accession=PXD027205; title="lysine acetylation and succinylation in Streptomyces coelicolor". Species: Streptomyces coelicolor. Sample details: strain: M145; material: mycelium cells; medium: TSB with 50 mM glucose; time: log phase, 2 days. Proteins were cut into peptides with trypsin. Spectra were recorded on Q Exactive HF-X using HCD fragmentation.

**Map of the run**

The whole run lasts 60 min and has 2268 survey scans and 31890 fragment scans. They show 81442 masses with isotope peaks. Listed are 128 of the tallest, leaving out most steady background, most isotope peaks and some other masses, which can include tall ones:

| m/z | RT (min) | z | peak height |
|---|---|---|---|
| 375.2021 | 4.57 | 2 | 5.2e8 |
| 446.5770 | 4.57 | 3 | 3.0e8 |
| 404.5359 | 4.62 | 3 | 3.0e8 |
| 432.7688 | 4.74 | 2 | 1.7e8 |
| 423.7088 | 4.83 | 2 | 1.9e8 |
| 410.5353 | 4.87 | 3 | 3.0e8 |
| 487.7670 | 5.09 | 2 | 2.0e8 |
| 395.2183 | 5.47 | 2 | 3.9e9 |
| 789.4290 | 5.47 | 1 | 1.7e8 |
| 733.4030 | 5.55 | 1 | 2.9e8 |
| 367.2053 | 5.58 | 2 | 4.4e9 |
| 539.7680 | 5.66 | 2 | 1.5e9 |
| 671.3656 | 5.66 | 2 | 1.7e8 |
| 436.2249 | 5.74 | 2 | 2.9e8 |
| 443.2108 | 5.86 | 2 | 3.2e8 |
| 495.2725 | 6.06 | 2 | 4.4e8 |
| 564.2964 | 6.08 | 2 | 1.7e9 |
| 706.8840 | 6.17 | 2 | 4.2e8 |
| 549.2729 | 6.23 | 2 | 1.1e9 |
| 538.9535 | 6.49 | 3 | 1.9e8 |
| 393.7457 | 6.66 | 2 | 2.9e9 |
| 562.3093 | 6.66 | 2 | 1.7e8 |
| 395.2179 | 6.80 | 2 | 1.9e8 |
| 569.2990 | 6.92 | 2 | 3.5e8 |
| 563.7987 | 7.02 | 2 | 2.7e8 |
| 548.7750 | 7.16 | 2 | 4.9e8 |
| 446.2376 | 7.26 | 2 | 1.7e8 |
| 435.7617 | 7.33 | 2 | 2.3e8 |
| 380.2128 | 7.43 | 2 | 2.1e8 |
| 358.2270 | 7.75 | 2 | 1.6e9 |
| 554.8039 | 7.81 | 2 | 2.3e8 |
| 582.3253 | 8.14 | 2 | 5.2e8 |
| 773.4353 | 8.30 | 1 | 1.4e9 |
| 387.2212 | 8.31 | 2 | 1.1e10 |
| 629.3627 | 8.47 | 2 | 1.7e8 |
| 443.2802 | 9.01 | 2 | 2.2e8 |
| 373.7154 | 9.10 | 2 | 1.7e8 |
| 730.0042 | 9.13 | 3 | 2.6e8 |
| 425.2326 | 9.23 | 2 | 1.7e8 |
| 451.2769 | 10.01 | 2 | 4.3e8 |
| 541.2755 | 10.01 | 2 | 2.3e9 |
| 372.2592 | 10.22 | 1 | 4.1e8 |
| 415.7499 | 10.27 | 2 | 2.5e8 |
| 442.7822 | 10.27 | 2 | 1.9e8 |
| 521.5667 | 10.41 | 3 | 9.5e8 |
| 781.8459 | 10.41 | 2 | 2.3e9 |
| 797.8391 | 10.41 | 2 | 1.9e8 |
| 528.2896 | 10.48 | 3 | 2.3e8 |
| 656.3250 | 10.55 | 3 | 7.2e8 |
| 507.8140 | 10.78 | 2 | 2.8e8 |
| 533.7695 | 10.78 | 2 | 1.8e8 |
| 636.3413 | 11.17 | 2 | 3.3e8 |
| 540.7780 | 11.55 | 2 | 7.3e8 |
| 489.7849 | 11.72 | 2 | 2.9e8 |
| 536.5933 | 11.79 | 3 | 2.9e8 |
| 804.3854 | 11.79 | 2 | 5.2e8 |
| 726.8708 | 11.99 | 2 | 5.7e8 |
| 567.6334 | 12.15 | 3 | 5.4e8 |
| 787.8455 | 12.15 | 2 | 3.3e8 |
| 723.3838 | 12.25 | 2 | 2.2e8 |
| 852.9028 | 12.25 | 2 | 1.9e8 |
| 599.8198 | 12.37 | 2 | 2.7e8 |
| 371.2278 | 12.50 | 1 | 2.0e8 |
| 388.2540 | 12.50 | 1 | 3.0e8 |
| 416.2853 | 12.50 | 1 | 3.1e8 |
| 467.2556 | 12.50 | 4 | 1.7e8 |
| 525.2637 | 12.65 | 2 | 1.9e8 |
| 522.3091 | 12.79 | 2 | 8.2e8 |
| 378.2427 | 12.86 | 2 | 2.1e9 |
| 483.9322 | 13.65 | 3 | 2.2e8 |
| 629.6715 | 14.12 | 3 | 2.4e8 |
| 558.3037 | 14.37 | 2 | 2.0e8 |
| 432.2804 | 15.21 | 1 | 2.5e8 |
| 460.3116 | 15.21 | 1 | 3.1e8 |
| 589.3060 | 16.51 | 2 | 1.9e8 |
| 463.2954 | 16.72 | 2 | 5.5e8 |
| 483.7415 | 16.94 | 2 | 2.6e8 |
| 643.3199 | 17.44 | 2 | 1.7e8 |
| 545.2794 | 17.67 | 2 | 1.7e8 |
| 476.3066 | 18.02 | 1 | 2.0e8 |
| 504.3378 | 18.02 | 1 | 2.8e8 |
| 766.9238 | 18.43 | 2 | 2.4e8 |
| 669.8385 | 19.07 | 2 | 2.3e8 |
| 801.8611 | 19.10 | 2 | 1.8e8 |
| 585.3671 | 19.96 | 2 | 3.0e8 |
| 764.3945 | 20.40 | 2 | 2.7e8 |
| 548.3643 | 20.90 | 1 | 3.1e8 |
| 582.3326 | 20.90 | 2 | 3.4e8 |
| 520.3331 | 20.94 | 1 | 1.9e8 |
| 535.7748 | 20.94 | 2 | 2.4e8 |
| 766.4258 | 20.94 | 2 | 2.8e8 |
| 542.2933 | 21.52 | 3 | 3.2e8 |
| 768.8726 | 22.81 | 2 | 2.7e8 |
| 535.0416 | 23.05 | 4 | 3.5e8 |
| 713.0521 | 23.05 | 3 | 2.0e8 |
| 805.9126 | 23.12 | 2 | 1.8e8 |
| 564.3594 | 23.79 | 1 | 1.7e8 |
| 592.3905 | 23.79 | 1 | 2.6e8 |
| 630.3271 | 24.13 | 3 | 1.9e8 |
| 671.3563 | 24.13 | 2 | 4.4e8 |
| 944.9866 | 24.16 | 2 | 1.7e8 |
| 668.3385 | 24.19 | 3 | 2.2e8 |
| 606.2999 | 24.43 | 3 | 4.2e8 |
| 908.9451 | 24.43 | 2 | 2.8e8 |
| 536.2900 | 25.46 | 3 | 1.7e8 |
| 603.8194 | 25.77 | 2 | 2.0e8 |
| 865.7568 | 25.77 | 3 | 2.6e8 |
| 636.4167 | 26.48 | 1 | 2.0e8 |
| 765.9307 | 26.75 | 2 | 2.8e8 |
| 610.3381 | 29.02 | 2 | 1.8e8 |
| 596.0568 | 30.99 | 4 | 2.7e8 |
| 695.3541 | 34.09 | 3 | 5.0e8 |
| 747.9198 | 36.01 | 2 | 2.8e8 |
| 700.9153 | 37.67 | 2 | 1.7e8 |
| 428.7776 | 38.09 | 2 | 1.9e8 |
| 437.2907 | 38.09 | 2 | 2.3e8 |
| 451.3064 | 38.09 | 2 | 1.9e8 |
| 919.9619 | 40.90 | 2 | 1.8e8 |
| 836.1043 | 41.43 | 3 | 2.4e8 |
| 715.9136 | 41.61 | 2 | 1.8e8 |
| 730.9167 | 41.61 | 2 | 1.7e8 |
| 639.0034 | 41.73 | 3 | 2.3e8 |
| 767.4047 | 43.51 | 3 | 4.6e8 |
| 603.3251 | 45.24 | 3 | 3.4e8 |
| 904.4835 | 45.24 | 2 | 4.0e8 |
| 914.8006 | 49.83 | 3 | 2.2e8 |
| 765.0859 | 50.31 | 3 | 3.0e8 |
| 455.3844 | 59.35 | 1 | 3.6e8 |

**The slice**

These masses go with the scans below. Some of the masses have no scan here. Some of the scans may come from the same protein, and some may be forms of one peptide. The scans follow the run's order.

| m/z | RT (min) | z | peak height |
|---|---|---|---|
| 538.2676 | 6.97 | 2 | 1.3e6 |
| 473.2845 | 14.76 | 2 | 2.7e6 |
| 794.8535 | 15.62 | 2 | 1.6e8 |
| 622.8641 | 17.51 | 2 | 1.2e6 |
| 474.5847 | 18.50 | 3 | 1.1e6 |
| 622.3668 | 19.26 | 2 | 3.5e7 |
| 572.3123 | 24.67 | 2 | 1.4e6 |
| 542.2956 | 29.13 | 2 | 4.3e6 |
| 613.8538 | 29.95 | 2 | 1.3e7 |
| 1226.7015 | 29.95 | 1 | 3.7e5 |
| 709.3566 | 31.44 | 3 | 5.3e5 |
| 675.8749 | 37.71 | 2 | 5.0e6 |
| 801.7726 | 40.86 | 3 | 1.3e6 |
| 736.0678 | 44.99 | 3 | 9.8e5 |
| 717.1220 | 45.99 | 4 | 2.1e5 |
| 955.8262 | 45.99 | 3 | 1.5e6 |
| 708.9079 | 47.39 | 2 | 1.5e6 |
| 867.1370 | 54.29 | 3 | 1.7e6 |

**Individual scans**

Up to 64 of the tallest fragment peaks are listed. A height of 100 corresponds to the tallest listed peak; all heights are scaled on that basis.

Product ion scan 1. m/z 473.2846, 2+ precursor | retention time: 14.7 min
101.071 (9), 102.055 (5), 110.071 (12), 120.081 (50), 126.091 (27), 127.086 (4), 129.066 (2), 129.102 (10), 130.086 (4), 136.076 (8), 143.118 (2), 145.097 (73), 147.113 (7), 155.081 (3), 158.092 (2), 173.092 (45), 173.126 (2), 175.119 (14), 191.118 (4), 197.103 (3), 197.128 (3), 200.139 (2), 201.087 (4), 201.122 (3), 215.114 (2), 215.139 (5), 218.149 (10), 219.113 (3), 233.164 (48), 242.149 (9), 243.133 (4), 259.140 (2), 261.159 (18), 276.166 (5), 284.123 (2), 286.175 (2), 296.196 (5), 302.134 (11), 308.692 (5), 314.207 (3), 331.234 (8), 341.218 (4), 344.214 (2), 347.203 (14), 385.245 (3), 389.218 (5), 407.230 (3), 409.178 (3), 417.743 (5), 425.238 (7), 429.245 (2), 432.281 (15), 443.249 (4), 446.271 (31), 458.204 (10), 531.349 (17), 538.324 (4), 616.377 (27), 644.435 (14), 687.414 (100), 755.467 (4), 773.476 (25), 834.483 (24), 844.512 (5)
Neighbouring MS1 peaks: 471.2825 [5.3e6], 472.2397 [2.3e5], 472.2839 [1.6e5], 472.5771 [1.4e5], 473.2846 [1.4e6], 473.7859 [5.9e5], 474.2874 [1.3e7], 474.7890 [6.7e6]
Match: TAEIVTLAK [high]
Fragment assignments:
| m/z | ion |
|---|---|
| 147.113 | y1 |
| 218.149 | y2 |
| 331.234 | y3 |
| 432.281 | y4 |
| 531.349 | y5 |
| 644.435 | y6 |
| 773.476 | y7 |
| 844.512 | y8 |
| 173.092 | b2 |
| 302.134 | b3 |
| 129.102 | y1-H2O |
| 130.086 | y1-NH3 |
| 200.139 | y2-H2O |
| 201.122 | y2-NH3 |
| 314.207 | y3-NH3 |
| 755.467 | y7-H2O |
| 155.081 | b2-H2O |
| 284.123 | b3-H2O |
| 145.097 | a2 |
| 286.175 | int TLA |
| 385.245 | int VTLA |
| 443.249 | int EIVT |
| 102.055 | immonium E |

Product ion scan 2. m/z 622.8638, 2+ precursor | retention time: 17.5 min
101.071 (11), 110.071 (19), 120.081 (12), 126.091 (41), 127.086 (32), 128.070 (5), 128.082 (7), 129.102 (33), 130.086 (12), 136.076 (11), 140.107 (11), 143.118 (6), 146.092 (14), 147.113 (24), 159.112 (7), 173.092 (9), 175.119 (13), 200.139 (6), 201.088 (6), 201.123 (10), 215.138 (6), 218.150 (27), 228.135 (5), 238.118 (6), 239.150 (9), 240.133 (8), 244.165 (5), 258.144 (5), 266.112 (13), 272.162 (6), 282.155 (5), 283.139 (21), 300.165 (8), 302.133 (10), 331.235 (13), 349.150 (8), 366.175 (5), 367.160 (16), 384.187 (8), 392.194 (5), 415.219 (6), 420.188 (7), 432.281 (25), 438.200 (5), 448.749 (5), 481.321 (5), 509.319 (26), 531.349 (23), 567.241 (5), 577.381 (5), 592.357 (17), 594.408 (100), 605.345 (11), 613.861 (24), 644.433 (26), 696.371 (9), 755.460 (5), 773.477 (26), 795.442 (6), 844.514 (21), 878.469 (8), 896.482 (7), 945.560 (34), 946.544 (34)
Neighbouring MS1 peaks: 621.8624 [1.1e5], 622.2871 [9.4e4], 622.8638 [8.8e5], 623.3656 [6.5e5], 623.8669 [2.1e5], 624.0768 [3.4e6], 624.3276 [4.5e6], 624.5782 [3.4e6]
Compared with scan 1, this peptide measures about 299.16 Da heavier. Recurring here: that scan's y1, y2, y3, y4, y5, y6, y7 and y8.
Match: QK[Carbamyl]TAEIVTLAK [fairly high]
Fragment assignments:
| m/z | ion |
|---|---|
| 147.113 | y1 |
| 218.150 | y2 |
| 331.235 | y3 |
| 432.281 | y4 |
| 531.349 | y5 |
| 644.433 | y6 |
| 773.477 | y7 |
| 844.514 | y8 |
| 945.560 | y9 |
| 300.165 | b2 |
| 129.102 | y1-H2O |
| 130.086 | y1-NH3 |
| 200.139 | y2-H2O |
| 201.123 | y2-NH3 |
| 755.460 | y7-H2O |
| 282.155 | b2-H2O |
| 283.139 | b2-NH3 |
| 384.187 | b3-NH3 |
| 696.371 | b6-H2O |
| 795.442 | b7-H2O |
| 896.482 | b8-H2O |
| 448.749 | b8-H2O 2+ |
| 101.071 | a1 |
| 613.861 | parent-H2O 2+ |
| 302.133 | int TAE |
| 415.219 | int TAEI |

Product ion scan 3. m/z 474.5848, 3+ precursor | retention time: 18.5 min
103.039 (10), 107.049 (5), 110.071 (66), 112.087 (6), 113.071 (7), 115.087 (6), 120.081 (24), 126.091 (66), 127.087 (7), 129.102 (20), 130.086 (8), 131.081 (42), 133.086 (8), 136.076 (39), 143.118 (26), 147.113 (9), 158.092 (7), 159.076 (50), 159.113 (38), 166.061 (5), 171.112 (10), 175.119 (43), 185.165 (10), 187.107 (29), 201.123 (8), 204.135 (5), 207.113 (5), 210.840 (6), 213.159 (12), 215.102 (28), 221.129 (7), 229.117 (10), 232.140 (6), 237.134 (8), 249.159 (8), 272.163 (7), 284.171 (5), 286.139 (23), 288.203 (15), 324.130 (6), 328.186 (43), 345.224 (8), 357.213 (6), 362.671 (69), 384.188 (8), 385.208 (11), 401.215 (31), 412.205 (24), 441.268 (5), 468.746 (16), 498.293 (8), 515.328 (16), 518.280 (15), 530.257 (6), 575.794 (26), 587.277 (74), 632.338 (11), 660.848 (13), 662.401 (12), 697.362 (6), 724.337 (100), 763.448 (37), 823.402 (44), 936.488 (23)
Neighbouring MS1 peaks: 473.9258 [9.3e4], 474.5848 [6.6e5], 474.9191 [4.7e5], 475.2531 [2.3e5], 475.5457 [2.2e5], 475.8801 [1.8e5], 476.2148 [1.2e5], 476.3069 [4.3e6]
Match: TGLDVLVHGEPER [high]
Fragment assignments:
| m/z | ion |
|---|---|
| 175.119 | y1 |
| 401.215 | y3 |
| 530.257 | y4 |
| 587.277 | y5 |
| 724.337 | y6 |
| 362.671 | y6 2+ |
| 823.402 | y7 |
| 412.205 | y7 2+ |
| 936.488 | y8 |
| 468.746 | y8 2+ |
| 518.280 | y9 2+ |
| 575.794 | y10 2+ |
| 632.338 | y11 2+ |
| 660.848 | y12 2+ |
| 159.076 | b2 |
| 272.163 | b3 |
| 158.092 | y1-NH3 |
| 384.188 | y3-NH3 |
| 131.081 | a2 |
| 143.118 | int GL-CO |
| 171.112 | int GL |
| 185.165 | int VL-CO |
| 187.107 | int DV-CO |
| 201.123 | int LD-CO |
| 213.159 | int VL |
| 215.102 | int DV |
| 229.117 | int LD |
| 237.134 | int VH |
| 286.139 | int GLD |
| 324.130 | int HGE |
| 328.186 | int LDV |
| 385.208 | int GLDV |
| 441.268 | int LDVL |
| 110.071 | immonium H |
| 112.087 | immonium R-NH3 |

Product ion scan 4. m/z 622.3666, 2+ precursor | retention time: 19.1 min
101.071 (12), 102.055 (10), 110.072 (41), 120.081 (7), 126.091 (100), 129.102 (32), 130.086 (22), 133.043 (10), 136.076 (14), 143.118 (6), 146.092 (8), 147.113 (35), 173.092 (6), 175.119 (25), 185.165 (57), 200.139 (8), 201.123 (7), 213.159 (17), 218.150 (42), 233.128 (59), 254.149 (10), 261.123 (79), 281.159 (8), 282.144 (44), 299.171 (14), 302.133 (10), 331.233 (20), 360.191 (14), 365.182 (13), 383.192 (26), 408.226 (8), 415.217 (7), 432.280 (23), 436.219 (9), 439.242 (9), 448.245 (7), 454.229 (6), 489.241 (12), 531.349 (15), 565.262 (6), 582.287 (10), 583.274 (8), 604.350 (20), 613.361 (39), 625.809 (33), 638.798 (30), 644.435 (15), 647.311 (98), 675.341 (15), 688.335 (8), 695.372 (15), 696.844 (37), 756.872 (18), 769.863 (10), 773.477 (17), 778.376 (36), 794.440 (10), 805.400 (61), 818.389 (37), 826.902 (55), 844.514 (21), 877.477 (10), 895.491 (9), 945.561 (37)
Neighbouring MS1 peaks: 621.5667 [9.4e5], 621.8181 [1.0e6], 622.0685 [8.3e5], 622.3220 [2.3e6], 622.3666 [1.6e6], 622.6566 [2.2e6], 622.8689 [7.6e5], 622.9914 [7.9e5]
Compared with scan 2, this peptide measures about 0.99 Da lighter. The peaks in common include scan 2's y2, y3, y4, y5, y6, y7, y8 and y9. Shifted by that mass: scan 2's b2 to 299.171.
Match: QK[Acetyl]TAEIVTLAK [high]
Fragment assignments:
| m/z | ion |
|---|---|
| 147.113 | y1 |
| 218.150 | y2 |
| 331.233 | y3 |
| 432.280 | y4 |
| 531.349 | y5 |
| 644.435 | y6 |
| 773.477 | y7 |
| 844.514 | y8 |
| 945.561 | y9 |
| 299.171 | b2 |
| 129.102 | y1-H2O |
| 130.086 | y1-NH3 |
| 200.139 | y2-H2O |
| 201.123 | y2-NH3 |
| 281.159 | b2-H2O |
| 282.144 | b2-NH3 |
| 383.192 | b3-NH3 |
| 454.229 | b4-NH3 |
| 582.287 | b5-H2O |
| 583.274 | b5-NH3 |
| 695.372 | b6-H2O |
| 794.440 | b7-H2O |
| 895.491 | b8-H2O |
| 448.245 | b8-H2O 2+ |
| 101.071 | a1 |
| 613.361 | parent-H2O 2+ |
| 302.133 | int TAE |
| 415.217 | int TAEI |
| 102.055 | immonium E |
| 126.091 | immonium K(ac)-NH3 |
| 143.118 | immonium K(ac) |

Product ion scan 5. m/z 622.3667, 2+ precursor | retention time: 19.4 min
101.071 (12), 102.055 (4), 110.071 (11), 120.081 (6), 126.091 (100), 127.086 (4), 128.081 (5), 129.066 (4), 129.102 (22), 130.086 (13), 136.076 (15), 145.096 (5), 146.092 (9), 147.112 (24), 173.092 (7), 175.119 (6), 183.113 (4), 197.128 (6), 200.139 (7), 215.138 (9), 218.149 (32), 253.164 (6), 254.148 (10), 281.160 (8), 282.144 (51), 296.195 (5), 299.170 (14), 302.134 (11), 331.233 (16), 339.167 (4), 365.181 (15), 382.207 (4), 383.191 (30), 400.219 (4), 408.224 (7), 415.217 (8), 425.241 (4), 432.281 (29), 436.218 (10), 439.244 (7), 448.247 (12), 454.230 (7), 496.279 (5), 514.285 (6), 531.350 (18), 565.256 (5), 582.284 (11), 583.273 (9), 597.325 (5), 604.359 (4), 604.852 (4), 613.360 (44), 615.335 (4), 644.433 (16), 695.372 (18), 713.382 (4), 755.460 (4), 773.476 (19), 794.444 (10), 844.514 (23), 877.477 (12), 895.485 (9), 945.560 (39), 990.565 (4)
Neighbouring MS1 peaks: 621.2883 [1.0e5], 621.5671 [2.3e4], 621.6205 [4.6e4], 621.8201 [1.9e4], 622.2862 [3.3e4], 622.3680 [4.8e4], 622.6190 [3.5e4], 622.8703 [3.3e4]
The same precursor as scan 4 and at about the same time. The peaks in common include that scan's y2, y3, y4, y5, y6, y7, y8 and y9.
Match: QK[Acetyl]TAEIVTLAK [high]
Fragment assignments:
| m/z | ion |
|---|---|
| 147.112 | y1 |
| 218.149 | y2 |
| 331.233 | y3 |
| 432.281 | y4 |
| 531.350 | y5 |
| 644.433 | y6 |
| 773.476 | y7 |
| 844.514 | y8 |
| 945.560 | y9 |
| 299.170 | b2 |
| 400.219 | b3 |
| 713.382 | b6 |
| 129.102 | y1-H2O |
| 130.086 | y1-NH3 |
| 200.139 | y2-H2O |
| 755.460 | y7-H2O |
| 281.160 | b2-H2O |
| 282.144 | b2-NH3 |
| 382.207 | b3-H2O |
| 383.191 | b3-NH3 |
| 454.230 | b4-NH3 |
| 582.284 | b5-H2O |
| 583.273 | b5-NH3 |
| 695.372 | b6-H2O |
| 794.444 | b7-H2O |
| 895.485 | b8-H2O |
| 448.247 | b8-H2O 2+ |
| 101.071 | a1 |
| 613.360 | parent-H2O 2+ |
| 145.096 | int TA-CO |
| 173.092 | int TA |
| 197.128 | int TL-H2O |
| 215.138 | int TL |
| 302.134 | int TAE |
| 415.217 | int TAEI |
| 102.055 | immonium E |
| 126.091 | immonium K(ac)-NH3 |

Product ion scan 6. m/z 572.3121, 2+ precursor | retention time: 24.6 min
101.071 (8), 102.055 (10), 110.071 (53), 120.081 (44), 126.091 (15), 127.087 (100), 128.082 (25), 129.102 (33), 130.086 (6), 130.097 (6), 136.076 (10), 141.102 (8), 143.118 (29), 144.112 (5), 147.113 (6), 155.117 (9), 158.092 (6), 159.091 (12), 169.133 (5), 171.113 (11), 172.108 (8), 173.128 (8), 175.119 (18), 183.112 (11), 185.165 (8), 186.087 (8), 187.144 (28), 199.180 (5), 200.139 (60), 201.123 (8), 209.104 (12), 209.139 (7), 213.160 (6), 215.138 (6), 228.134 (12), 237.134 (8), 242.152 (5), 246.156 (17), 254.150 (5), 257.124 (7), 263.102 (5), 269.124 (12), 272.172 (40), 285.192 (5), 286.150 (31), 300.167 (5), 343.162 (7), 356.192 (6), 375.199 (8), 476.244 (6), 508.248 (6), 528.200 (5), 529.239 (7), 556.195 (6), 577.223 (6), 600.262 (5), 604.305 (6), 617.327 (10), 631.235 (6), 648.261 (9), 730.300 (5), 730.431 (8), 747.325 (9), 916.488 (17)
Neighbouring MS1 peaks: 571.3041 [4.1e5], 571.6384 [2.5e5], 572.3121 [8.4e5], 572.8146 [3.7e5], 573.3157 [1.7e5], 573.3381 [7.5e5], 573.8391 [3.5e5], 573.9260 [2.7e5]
Match: NIWINDLQK [very low]
Fragment assignments:
| m/z | ion |
|---|---|
| 147.113 | y1 |
| 617.327 | y5 |
| 916.488 | y7 |
| 228.134 | b2 |
| 129.102 | y1-H2O |
| 130.086 | y1-NH3 |
| 200.139 | a2 |
| 101.071 | immonium Q |
| 159.091 | immonium W |

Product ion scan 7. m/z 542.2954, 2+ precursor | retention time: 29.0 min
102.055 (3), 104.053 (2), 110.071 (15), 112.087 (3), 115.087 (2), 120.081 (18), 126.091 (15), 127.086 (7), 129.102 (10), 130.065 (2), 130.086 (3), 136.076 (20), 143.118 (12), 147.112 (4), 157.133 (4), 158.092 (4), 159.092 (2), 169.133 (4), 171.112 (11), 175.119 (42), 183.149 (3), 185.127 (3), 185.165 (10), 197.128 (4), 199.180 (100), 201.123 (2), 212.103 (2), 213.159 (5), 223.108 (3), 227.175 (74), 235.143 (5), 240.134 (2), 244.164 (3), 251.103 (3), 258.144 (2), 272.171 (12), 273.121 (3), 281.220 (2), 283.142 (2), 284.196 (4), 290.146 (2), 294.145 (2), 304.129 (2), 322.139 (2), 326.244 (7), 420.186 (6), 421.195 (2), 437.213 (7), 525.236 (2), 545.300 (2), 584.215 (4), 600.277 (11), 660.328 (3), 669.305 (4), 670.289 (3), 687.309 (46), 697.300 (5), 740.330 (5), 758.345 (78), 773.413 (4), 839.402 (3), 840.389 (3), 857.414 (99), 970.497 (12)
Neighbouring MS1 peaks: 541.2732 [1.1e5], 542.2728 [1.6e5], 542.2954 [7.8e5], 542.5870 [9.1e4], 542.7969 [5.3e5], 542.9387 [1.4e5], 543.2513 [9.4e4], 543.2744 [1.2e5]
Match: LLVASYFDR [high]
Fragment assignments:
| m/z | ion |
|---|---|
| 175.119 | y1 |
| 290.146 | y2 |
| 437.213 | y3 |
| 600.277 | y4 |
| 687.309 | y5 |
| 758.345 | y6 |
| 857.414 | y7 |
| 970.497 | y8 |
| 227.175 | b2 |
| 326.244 | b3 |
| 158.092 | y1-NH3 |
| 273.121 | y2-NH3 |
| 420.186 | y3-NH3 |
| 670.289 | y5-NH3 |
| 740.330 | y6-H2O |
| 839.402 | y7-H2O |
| 840.389 | y7-NH3 |
| 199.180 | a2 |
| 143.118 | int VA-CO |
| 171.112 | int VA |
| 185.165 | int LV-CO |
| 213.159 | int LV |
| 223.108 | int SY-CO |
| 240.134 | int VAS-H2O |
| 251.103 | int SY |
| 258.144 | int VAS |
| 284.196 | int LVA |
| 304.129 | int ASY-H2O |
| 322.139 | int ASY |
| 112.087 | immonium R-NH3 |
| 120.081 | immonium F |
| 136.076 | immonium Y |

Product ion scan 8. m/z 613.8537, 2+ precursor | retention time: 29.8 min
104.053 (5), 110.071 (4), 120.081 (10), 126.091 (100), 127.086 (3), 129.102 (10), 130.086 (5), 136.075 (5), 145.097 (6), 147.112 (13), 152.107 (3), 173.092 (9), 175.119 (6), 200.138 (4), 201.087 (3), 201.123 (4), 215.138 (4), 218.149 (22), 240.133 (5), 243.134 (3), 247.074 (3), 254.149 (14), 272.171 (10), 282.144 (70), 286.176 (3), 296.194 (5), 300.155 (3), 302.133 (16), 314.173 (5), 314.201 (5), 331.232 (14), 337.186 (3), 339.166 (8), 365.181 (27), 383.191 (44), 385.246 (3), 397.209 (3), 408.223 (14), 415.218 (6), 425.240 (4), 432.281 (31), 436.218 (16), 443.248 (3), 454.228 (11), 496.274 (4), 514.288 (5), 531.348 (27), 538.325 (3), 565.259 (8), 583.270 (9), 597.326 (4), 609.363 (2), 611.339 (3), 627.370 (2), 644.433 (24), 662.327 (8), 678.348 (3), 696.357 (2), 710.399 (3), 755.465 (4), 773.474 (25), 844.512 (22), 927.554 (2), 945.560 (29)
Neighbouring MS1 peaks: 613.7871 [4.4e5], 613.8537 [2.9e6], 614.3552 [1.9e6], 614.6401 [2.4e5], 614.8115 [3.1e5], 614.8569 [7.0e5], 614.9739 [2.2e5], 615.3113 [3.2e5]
Compared with scan 4, this peptide measures about 17.03 Da lighter. Shared peaks include that scan's y2, y3, y4, y5, y6, y7, y8 and y9. Moved by the same mass: scan 4's b2 to 282.144.
Match: [Gln->pyro-Glu]-QK[Acetyl]TAEIVTLAK [high]
Fragment assignments:
| m/z | ion |
|---|---|
| 147.112 | y1 |
| 218.149 | y2 |
| 331.232 | y3 |
| 432.281 | y4 |
| 531.348 | y5 |
| 644.433 | y6 |
| 773.474 | y7 |
| 844.512 | y8 |
| 945.560 | y9 |
| 282.144 | b2 |
| 383.191 | b3 |
| 454.228 | b4 |
| 583.270 | b5 |
| 696.357 | b6 |
| 129.102 | y1-H2O |
| 130.086 | y1-NH3 |
| 200.138 | y2-H2O |
| 201.123 | y2-NH3 |
| 755.465 | y7-H2O |
| 927.554 | y9-H2O |
| 365.181 | b3-H2O |
| 436.218 | b4-H2O |
| 565.259 | b5-H2O |
| 678.348 | b6-H2O |
| 496.274 | b9-H2O 2+ |
| 254.149 | a2 |
| 145.097 | int TA-CO |
| 173.092 | int TA |
| 201.087 | int AE |
| 215.138 | int TL |
| 243.134 | int EI |
| 286.176 | int TLA |
| 302.133 | int TAE |
| 385.246 | int VTLA |
| 415.218 | int TAEI |
| 443.248 | int EIVT |
| 126.091 | immonium K(ac)-NH3 |

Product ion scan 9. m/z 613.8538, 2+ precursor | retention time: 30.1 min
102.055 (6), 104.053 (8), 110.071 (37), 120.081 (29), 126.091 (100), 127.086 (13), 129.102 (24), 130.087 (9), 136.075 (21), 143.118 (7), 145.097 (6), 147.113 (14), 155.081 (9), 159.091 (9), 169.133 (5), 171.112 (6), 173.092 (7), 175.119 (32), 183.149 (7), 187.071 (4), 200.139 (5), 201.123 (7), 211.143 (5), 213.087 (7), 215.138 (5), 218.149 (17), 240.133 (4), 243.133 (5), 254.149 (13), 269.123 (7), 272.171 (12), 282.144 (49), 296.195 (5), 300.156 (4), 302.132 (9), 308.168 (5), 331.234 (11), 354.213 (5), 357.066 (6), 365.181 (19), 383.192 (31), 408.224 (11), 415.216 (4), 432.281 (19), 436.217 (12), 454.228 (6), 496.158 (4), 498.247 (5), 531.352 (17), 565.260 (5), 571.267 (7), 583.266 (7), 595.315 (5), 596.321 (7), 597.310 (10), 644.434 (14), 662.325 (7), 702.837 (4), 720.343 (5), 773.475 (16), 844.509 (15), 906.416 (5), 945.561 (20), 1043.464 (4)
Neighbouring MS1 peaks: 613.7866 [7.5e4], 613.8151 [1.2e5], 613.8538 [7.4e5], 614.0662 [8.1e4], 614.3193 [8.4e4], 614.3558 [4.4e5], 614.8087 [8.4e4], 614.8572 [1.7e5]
The same precursor as scan 8 and at about the same time. Recurring here: that scan's y2, y3, y4, y5, y6, y7, y8 and y9.
Match: [Gln->pyro-Glu]-QK[Acetyl]TAEIVTLAK [high]
Fragment assignments:
| m/z | ion |
|---|---|
| 147.113 | y1 |
| 218.149 | y2 |
| 331.234 | y3 |
| 432.281 | y4 |
| 531.352 | y5 |
| 644.434 | y6 |
| 773.475 | y7 |
| 844.509 | y8 |
| 945.561 | y9 |
| 282.144 | b2 |
| 383.192 | b3 |
| 454.228 | b4 |
| 583.266 | b5 |
| 129.102 | y1-H2O |
| 130.087 | y1-NH3 |
| 200.139 | y2-H2O |
| 201.123 | y2-NH3 |
| 365.181 | b3-H2O |
| 436.217 | b4-H2O |
| 565.260 | b5-H2O |
| 254.149 | a2 |
| 302.132 | int TAE |
| 415.216 | int TAEI |
| 102.055 | immonium E |
| 126.091 | immonium K(ac)-NH3 |
| 143.118 | immonium K(ac) |

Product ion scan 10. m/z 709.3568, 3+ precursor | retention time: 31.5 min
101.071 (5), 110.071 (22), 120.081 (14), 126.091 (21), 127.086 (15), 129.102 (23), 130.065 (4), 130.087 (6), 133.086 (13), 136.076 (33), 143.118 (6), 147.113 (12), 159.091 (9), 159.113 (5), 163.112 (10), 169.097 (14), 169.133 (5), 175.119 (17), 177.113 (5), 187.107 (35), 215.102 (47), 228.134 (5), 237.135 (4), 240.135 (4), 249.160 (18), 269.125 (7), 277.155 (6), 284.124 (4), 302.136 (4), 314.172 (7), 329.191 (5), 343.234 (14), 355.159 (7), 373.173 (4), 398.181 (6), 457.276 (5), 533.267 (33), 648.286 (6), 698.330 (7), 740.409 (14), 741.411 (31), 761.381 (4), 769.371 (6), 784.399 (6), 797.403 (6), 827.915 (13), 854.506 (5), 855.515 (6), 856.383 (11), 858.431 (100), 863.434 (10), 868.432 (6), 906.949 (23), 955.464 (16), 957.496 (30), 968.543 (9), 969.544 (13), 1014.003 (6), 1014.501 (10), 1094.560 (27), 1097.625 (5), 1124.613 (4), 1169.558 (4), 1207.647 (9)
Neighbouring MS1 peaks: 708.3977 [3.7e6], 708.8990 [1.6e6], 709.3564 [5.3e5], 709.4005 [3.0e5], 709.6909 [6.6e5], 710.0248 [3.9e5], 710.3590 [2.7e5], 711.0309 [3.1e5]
Match: VDVSASC[Carbamidomethyl]SLLHVPLDTGAER [high]
Fragment assignments:
| m/z | ion |
|---|---|
| 175.119 | y1 |
| 533.267 | y5 |
| 761.381 | y7 |
| 858.431 | y8 |
| 957.496 | y9 |
| 1094.560 | y10 |
| 1207.647 | y11 |
| 784.399 | y14 2+ |
| 827.915 | y15 2+ |
| 863.434 | y16 2+ |
| 906.949 | y17 2+ |
| 1014.003 | y19 2+ |
| 215.102 | b2 |
| 314.172 | b3 |
| 1169.558 | b11 |
| 797.403 | b15 2+ |
| 1014.501 | b10-H2O |
| 187.107 | a2 |
| 237.135 | int HV |
| 284.124 | int DVS-H2O |
| 302.136 | int DVS |
| 373.173 | int DVSA |
| 110.071 | immonium H |

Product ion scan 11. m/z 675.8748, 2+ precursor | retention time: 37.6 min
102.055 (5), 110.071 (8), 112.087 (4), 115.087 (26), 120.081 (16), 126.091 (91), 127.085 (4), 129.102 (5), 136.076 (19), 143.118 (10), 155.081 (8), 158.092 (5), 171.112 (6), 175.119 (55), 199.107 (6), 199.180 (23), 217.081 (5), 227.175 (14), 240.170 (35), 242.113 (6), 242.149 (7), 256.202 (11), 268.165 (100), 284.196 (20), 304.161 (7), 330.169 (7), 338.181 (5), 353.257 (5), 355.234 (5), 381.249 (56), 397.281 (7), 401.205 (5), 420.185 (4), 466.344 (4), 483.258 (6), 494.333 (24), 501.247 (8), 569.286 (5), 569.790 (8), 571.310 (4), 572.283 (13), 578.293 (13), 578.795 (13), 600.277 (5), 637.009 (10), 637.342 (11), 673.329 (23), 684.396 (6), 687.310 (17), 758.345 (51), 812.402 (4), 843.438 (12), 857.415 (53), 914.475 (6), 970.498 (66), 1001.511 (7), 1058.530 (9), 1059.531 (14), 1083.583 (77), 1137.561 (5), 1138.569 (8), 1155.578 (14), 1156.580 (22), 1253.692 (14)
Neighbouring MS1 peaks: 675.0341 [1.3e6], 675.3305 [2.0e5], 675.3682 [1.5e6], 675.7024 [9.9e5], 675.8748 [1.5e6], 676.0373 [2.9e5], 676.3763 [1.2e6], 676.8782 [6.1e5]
Relative to scan 7, the neutral mass is about 267.16 Da heavier. Recurring here: scan 7's y1, y4, y5, y6, y7 and y8. Moved by the same mass: scan 7's b2 to 494.333 (b4 here).
Match: PK[Acetyl]LLVASYFDR [high]
Fragment assignments:
| m/z | ion |
|---|---|
| 175.119 | y1 |
| 600.277 | y4 |
| 687.310 | y5 |
| 758.345 | y6 |
| 857.415 | y7 |
| 970.498 | y8 |
| 1083.583 | y9 |
| 1253.692 | y10 |
| 268.165 | b2 |
| 381.249 | b3 |
| 494.333 | b4 |
| 158.092 | y1-NH3 |
| 420.185 | y3-NH3 |
| 240.170 | a2 |
| 353.257 | a3 |
| 171.112 | int VA |
| 199.180 | int LL-CO |
| 227.175 | int LL |
| 256.202 | int K[Acetyl]L-CO |
| 284.196 | int K[Acetyl]L |
| 397.281 | int K[Acetyl]LL |
| 112.087 | immonium R-NH3 |
| 120.081 | immonium F |
| 126.091 | immonium K(ac)-NH3 |
| 136.076 | immonium Y |
| 143.118 | immonium K(ac) |

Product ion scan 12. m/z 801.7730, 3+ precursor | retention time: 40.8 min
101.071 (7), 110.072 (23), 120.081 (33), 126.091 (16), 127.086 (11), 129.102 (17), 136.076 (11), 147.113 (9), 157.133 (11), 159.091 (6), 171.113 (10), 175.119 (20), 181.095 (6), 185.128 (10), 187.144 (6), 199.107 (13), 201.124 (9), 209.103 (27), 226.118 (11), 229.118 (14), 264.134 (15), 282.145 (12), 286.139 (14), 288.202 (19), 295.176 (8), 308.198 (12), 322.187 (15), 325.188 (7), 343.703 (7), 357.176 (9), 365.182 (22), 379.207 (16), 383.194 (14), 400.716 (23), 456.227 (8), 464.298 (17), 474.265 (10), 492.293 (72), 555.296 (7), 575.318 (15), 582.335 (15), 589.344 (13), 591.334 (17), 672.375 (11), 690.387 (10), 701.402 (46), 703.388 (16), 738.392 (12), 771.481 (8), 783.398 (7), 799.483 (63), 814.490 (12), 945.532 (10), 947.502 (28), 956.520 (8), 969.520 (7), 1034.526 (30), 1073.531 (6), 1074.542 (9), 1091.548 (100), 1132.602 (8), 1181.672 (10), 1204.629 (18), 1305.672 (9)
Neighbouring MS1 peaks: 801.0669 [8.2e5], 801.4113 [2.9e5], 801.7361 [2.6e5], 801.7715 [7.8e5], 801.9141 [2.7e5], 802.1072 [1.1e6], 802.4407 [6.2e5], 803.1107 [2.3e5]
Match: AHLGLPPLPTTTIGSFPQTGEIR [high]
Fragment assignments:
| m/z | ion |
|---|---|
| 175.119 | y1 |
| 288.202 | y2 |
| 474.265 | y4 |
| 575.318 | y5 |
| 400.716 | y7 2+ |
| 947.502 | y8 |
| 1034.526 | y9 |
| 1091.548 | y10 |
| 1204.629 | y11 |
| 1305.672 | y12 |
| 956.520 | y18 2+ |
| 209.103 | b2 |
| 322.187 | b3 |
| 379.207 | b4 |
| 492.293 | b5 |
| 589.344 | b6 |
| 295.176 | b6 2+ |
| 343.703 | b7 2+ |
| 799.483 | b8 |
| 783.398 | y7-NH3 |
| 1073.531 | y10-H2O |
| 1181.672 | b12-H2O |
| 591.334 | b12-H2O 2+ |
| 464.298 | a5 |
| 171.113 | int LG |
| 181.095 | int PT-H2O |
| 199.107 | int PT |
| 226.118 | int PQ |
| 308.198 | int LPP |
| 101.071 | immonium Q |
| 110.072 | immonium H |
| 120.081 | immonium F |
| 1074.542 | y10-H2O isotope |

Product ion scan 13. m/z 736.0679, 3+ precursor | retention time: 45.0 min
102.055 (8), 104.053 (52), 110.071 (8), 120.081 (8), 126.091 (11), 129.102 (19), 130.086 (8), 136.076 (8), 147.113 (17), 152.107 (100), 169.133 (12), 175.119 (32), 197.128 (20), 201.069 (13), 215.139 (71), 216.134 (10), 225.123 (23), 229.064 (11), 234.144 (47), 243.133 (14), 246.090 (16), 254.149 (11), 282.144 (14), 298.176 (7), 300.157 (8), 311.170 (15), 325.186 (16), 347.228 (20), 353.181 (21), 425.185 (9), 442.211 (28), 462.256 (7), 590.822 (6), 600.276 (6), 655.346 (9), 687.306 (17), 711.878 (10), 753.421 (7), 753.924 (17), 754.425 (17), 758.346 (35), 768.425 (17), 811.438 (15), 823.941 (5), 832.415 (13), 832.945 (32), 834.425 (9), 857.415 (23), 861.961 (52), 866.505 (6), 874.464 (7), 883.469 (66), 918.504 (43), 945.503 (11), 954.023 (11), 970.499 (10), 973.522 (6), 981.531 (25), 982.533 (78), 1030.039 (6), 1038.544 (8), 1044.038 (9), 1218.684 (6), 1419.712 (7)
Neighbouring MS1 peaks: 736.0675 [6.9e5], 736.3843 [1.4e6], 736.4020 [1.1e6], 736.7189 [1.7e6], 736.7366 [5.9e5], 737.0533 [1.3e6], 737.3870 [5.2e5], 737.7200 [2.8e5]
Compared with scan 11, the neutral mass is about 855.45 Da heavier. Shared peaks include that scan's y1, y4, y5, y6, y7 and y8.
Match: ELGALTDRPK[Acetyl]LLVASYFDR [high]
Fragment assignments:
| m/z | ion |
|---|---|
| 175.119 | y1 |
| 600.276 | y4 |
| 687.306 | y5 |
| 758.346 | y6 |
| 857.415 | y7 |
| 970.499 | y8 |
| 753.924 | y12 2+ |
| 811.438 | y13 2+ |
| 861.961 | y14 2+ |
| 918.504 | y15 2+ |
| 954.023 | y16 2+ |
| 982.533 | y17 2+ |
| 243.133 | b2 |
| 300.157 | b3 |
| 945.503 | y16-NH3 2+ |
| 973.522 | y17-H2O 2+ |
| 225.123 | b2-H2O |
| 282.144 | b3-H2O |
| 353.181 | b4-H2O |
| 1218.684 | b11-H2O |
| 102.055 | a1 |
| 215.139 | a2 |
| 120.081 | immonium F |
| 126.091 | immonium K(ac)-NH3 |
| 136.076 | immonium Y |
| 754.425 | y12 2+ isotope |

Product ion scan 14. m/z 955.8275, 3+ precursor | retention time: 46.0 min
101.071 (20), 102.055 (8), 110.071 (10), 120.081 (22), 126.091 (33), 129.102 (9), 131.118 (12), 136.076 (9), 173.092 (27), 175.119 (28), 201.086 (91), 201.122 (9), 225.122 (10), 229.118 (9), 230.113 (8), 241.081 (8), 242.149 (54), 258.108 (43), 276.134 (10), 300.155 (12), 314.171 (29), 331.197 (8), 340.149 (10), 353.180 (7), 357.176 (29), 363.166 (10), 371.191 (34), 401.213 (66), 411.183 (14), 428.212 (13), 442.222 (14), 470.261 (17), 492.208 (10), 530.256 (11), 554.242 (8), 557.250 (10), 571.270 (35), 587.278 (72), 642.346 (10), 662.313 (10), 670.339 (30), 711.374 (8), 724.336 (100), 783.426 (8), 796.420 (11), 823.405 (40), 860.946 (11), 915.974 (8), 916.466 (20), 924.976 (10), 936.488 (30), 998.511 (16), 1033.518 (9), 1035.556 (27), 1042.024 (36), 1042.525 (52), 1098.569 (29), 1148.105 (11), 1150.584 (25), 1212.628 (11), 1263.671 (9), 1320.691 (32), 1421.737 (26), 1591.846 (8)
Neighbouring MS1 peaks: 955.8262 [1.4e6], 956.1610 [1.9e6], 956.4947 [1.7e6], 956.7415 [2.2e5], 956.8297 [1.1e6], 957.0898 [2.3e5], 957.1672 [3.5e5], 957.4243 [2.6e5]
Relative to scan 3, this peptide measures about 1443.73 Da heavier. Recurring here: that scan's y1, y3, y4, y5, y6, y7 and y8.
Match: AEIQEVISFQEK[Acetyl]TGLDVLVHGEPER [high]
Fragment assignments:
| m/z | ion |
|---|---|
| 175.119 | y1 |
| 401.213 | y3 |
| 530.256 | y4 |
| 587.278 | y5 |
| 724.336 | y6 |
| 823.405 | y7 |
| 936.488 | y8 |
| 1035.556 | y9 |
| 1150.584 | y10 |
| 1263.671 | y11 |
| 1320.691 | y12 |
| 1421.737 | y13 |
| 711.374 | y13 2+ |
| 1591.846 | y14 |
| 796.420 | y14 2+ |
| 860.946 | y15 2+ |
| 924.976 | y16 2+ |
| 998.511 | y17 2+ |
| 1042.024 | y18 2+ |
| 1098.569 | y19 2+ |
| 1148.105 | y20 2+ |
| 1212.628 | y21 2+ |
| 201.086 | b2 |
| 314.171 | b3 |
| 571.270 | b5 |
| 670.339 | b6 |
| 783.426 | b7 |
| 916.466 | y16-NH3 2+ |
| 1033.518 | y18-NH3 2+ |
| 554.242 | b5-NH3 |
| 173.092 | a2 |
| 642.346 | a6 |
| 201.122 | int IS |
| 229.118 | int EV |
| 230.113 | int QE-CO |
| 242.149 | int IQ |
| 258.108 | int QE |
| 276.134 | int FQ |
| 300.155 | int EK[Acetyl] |
| 353.180 | int EIQ-H2O |
| 357.176 | int QEV |
| 363.166 | int SFQ |
| 371.191 | int EIQ |
| 428.212 | int QEK[Acetyl] |
| 470.261 | int IQEV |
| 492.208 | int SFQE |
| 101.071 | immonium Q |
| 102.055 | immonium E |
| 110.071 | immonium H |
| 120.081 | immonium F |
| 126.091 | immonium K(ac)-NH3 |
| 1042.525 | y18 2+ isotope |

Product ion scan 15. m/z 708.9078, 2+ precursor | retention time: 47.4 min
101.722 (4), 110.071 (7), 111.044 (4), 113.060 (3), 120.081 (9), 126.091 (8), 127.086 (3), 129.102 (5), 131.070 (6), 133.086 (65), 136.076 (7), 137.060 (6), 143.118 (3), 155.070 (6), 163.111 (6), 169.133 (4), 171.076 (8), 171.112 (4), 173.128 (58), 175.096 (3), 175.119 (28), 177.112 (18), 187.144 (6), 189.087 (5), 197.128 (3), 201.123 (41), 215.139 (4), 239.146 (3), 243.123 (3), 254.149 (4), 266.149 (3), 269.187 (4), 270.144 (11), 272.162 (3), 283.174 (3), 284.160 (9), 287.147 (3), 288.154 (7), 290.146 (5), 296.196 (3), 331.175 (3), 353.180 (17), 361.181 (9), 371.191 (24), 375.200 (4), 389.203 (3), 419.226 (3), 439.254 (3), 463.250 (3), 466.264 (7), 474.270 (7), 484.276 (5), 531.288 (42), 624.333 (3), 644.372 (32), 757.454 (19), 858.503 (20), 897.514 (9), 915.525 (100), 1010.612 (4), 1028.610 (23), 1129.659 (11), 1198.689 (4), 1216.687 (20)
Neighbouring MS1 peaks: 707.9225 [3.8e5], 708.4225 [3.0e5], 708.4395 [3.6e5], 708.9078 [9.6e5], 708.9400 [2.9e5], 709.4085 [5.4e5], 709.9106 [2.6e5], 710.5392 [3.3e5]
Match: SLSTLGTLLGLADR [high]
Fragment assignments:
| m/z | ion |
|---|---|
| 175.119 | y1 |
| 290.146 | y2 |
| 361.181 | y3 |
| 474.270 | y4 |
| 531.288 | y5 |
| 644.372 | y6 |
| 757.454 | y7 |
| 858.503 | y8 |
| 915.525 | y9 |
| 1028.610 | y10 |
| 1129.659 | y11 |
| 1216.687 | y12 |
| 201.123 | b2 |
| 288.154 | b3 |
| 389.203 | b4 |
| 897.514 | y9-H2O |
| 270.144 | b3-H2O |
| 371.191 | b4-H2O |
| 484.276 | b5-H2O |
| 173.128 | a2 |
| 143.118 | int LG-CO |
| 171.076 | int ST-H2O |
| 171.112 | int LG |
| 187.144 | int TL-CO |
| 189.087 | int ST |
| 197.128 | int TL-H2O |
| 215.139 | int TL |
| 254.149 | int TLG-H2O |
| 272.162 | int TLG |

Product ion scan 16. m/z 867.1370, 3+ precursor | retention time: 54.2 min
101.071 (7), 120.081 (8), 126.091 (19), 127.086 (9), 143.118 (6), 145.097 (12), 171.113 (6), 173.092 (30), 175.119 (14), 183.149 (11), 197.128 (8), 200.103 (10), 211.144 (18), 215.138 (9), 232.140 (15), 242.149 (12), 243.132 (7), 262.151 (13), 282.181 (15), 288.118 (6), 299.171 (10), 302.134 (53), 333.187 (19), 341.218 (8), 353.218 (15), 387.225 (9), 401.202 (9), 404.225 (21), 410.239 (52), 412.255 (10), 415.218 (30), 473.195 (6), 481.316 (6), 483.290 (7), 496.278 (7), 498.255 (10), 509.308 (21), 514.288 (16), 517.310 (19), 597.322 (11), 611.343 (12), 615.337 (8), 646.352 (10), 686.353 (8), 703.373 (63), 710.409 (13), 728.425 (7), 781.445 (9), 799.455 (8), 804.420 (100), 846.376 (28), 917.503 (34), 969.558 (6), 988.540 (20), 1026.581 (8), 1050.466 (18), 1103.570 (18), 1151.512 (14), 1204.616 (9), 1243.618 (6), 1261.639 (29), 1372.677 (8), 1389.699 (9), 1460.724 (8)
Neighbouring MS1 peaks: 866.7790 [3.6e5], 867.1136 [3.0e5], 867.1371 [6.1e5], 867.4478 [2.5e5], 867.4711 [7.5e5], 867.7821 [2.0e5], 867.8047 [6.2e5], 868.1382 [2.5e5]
Match: TAEIVTLAK[Acetyl]GLAQGTDAITGELAASR [high]
Fragment assignments:
| m/z | ion |
|---|---|
| 175.119 | y1 |
| 262.151 | y2 |
| 333.187 | y3 |
| 404.225 | y4 |
| 517.310 | y5 |
| 646.352 | y6 |
| 703.373 | y7 |
| 804.420 | y8 |
| 917.503 | y9 |
| 988.540 | y10 |
| 1103.570 | y11 |
| 1204.616 | y12 |
| 1261.639 | y13 |
| 1389.699 | y14 |
| 1460.724 | y15 |
| 173.092 | b2 |
| 302.134 | b3 |
| 415.218 | b4 |
| 514.288 | b5 |
| 615.337 | b6 |
| 728.425 | b7 |
| 799.455 | b8 |
| 969.558 | b9 |
| 1026.581 | b10 |
| 686.353 | y7-NH3 |
| 1243.618 | y13-H2O |
| 1372.677 | y14-NH3 |
| 496.278 | b5-H2O |
| 597.322 | b6-H2O |
| 710.409 | b7-H2O |
| 781.445 | b8-H2O |
| 145.097 | a2 |
| 387.225 | a4 |
| 171.113 | int GL |
| 197.128 | int TL-H2O |
| 200.103 | int AQ |
| 215.138 | int TL |
| 242.149 | int AK[Acetyl] |
| 243.132 | int EI |
| 288.118 | int TDA |
| 299.171 | int AK[Acetyl]G |
| 341.218 | int K[Acetyl]GL |
| 401.202 | int TDAI |
| 412.255 | int LAK[Acetyl]G |
| 101.071 | immonium Q |
| 126.091 | immonium K(ac)-NH3 |
| 143.118 | immonium K(ac) |

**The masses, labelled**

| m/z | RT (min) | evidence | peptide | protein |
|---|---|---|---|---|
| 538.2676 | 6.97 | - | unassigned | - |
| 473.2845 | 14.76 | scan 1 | TAEIVTLAK | metE |
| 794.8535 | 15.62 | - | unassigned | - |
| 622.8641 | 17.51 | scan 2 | QK[Carbamyl]TAEIVTLAK | metE |
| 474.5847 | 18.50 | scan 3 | TGLDVLVHGEPER | metE |
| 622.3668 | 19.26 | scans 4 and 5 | QK[Acetyl]TAEIVTLAK | metE |
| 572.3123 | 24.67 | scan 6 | NIWINDLQK (only a guess) | metE, if the peptide is right |
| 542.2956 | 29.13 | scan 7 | LLVASYFDR | metE |
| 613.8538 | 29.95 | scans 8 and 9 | [Gln->pyro-Glu]-QK[Acetyl]TAEIVTLAK | metE |
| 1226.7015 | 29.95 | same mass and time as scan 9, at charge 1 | [Gln->pyro-Glu]-QK[Acetyl]TAEIVTLAK | metE |
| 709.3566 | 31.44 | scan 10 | VDVSASC[Carbamidomethyl]SLLHVPLDTGAER | metE |
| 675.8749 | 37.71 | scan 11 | PK[Acetyl]LLVASYFDR | metE |
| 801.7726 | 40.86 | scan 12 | AHLGLPPLPTTTIGSFPQTGEIR | metE |
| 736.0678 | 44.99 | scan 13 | ELGALTDRPK[Acetyl]LLVASYFDR | metE |
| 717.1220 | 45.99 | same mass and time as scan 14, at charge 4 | AEIQEVISFQEK[Acetyl]TGLDVLVHGEPER | metE |
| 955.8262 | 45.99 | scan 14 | AEIQEVISFQEK[Acetyl]TGLDVLVHGEPER | metE |
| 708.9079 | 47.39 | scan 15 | SLSTLGTLLGLADR | metE |
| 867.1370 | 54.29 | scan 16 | TAEIVTLAK[Acetyl]GLAQGTDAITGELAASR | metE |

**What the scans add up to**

- Scans 1, 2, 3, 4, 5, 7, 8, 9, 10, 11, 12, 13, 14, 15 and 16: 11 peptides of 5-methyltetrahydropteroyltriglutamate--homocysteine methyltransferase (metE, Q93J59). These scans cover residues 237-255, 315-348, 363-390, 434-456 and 478-502 of its 772 residues. Scan 6 may belong here too.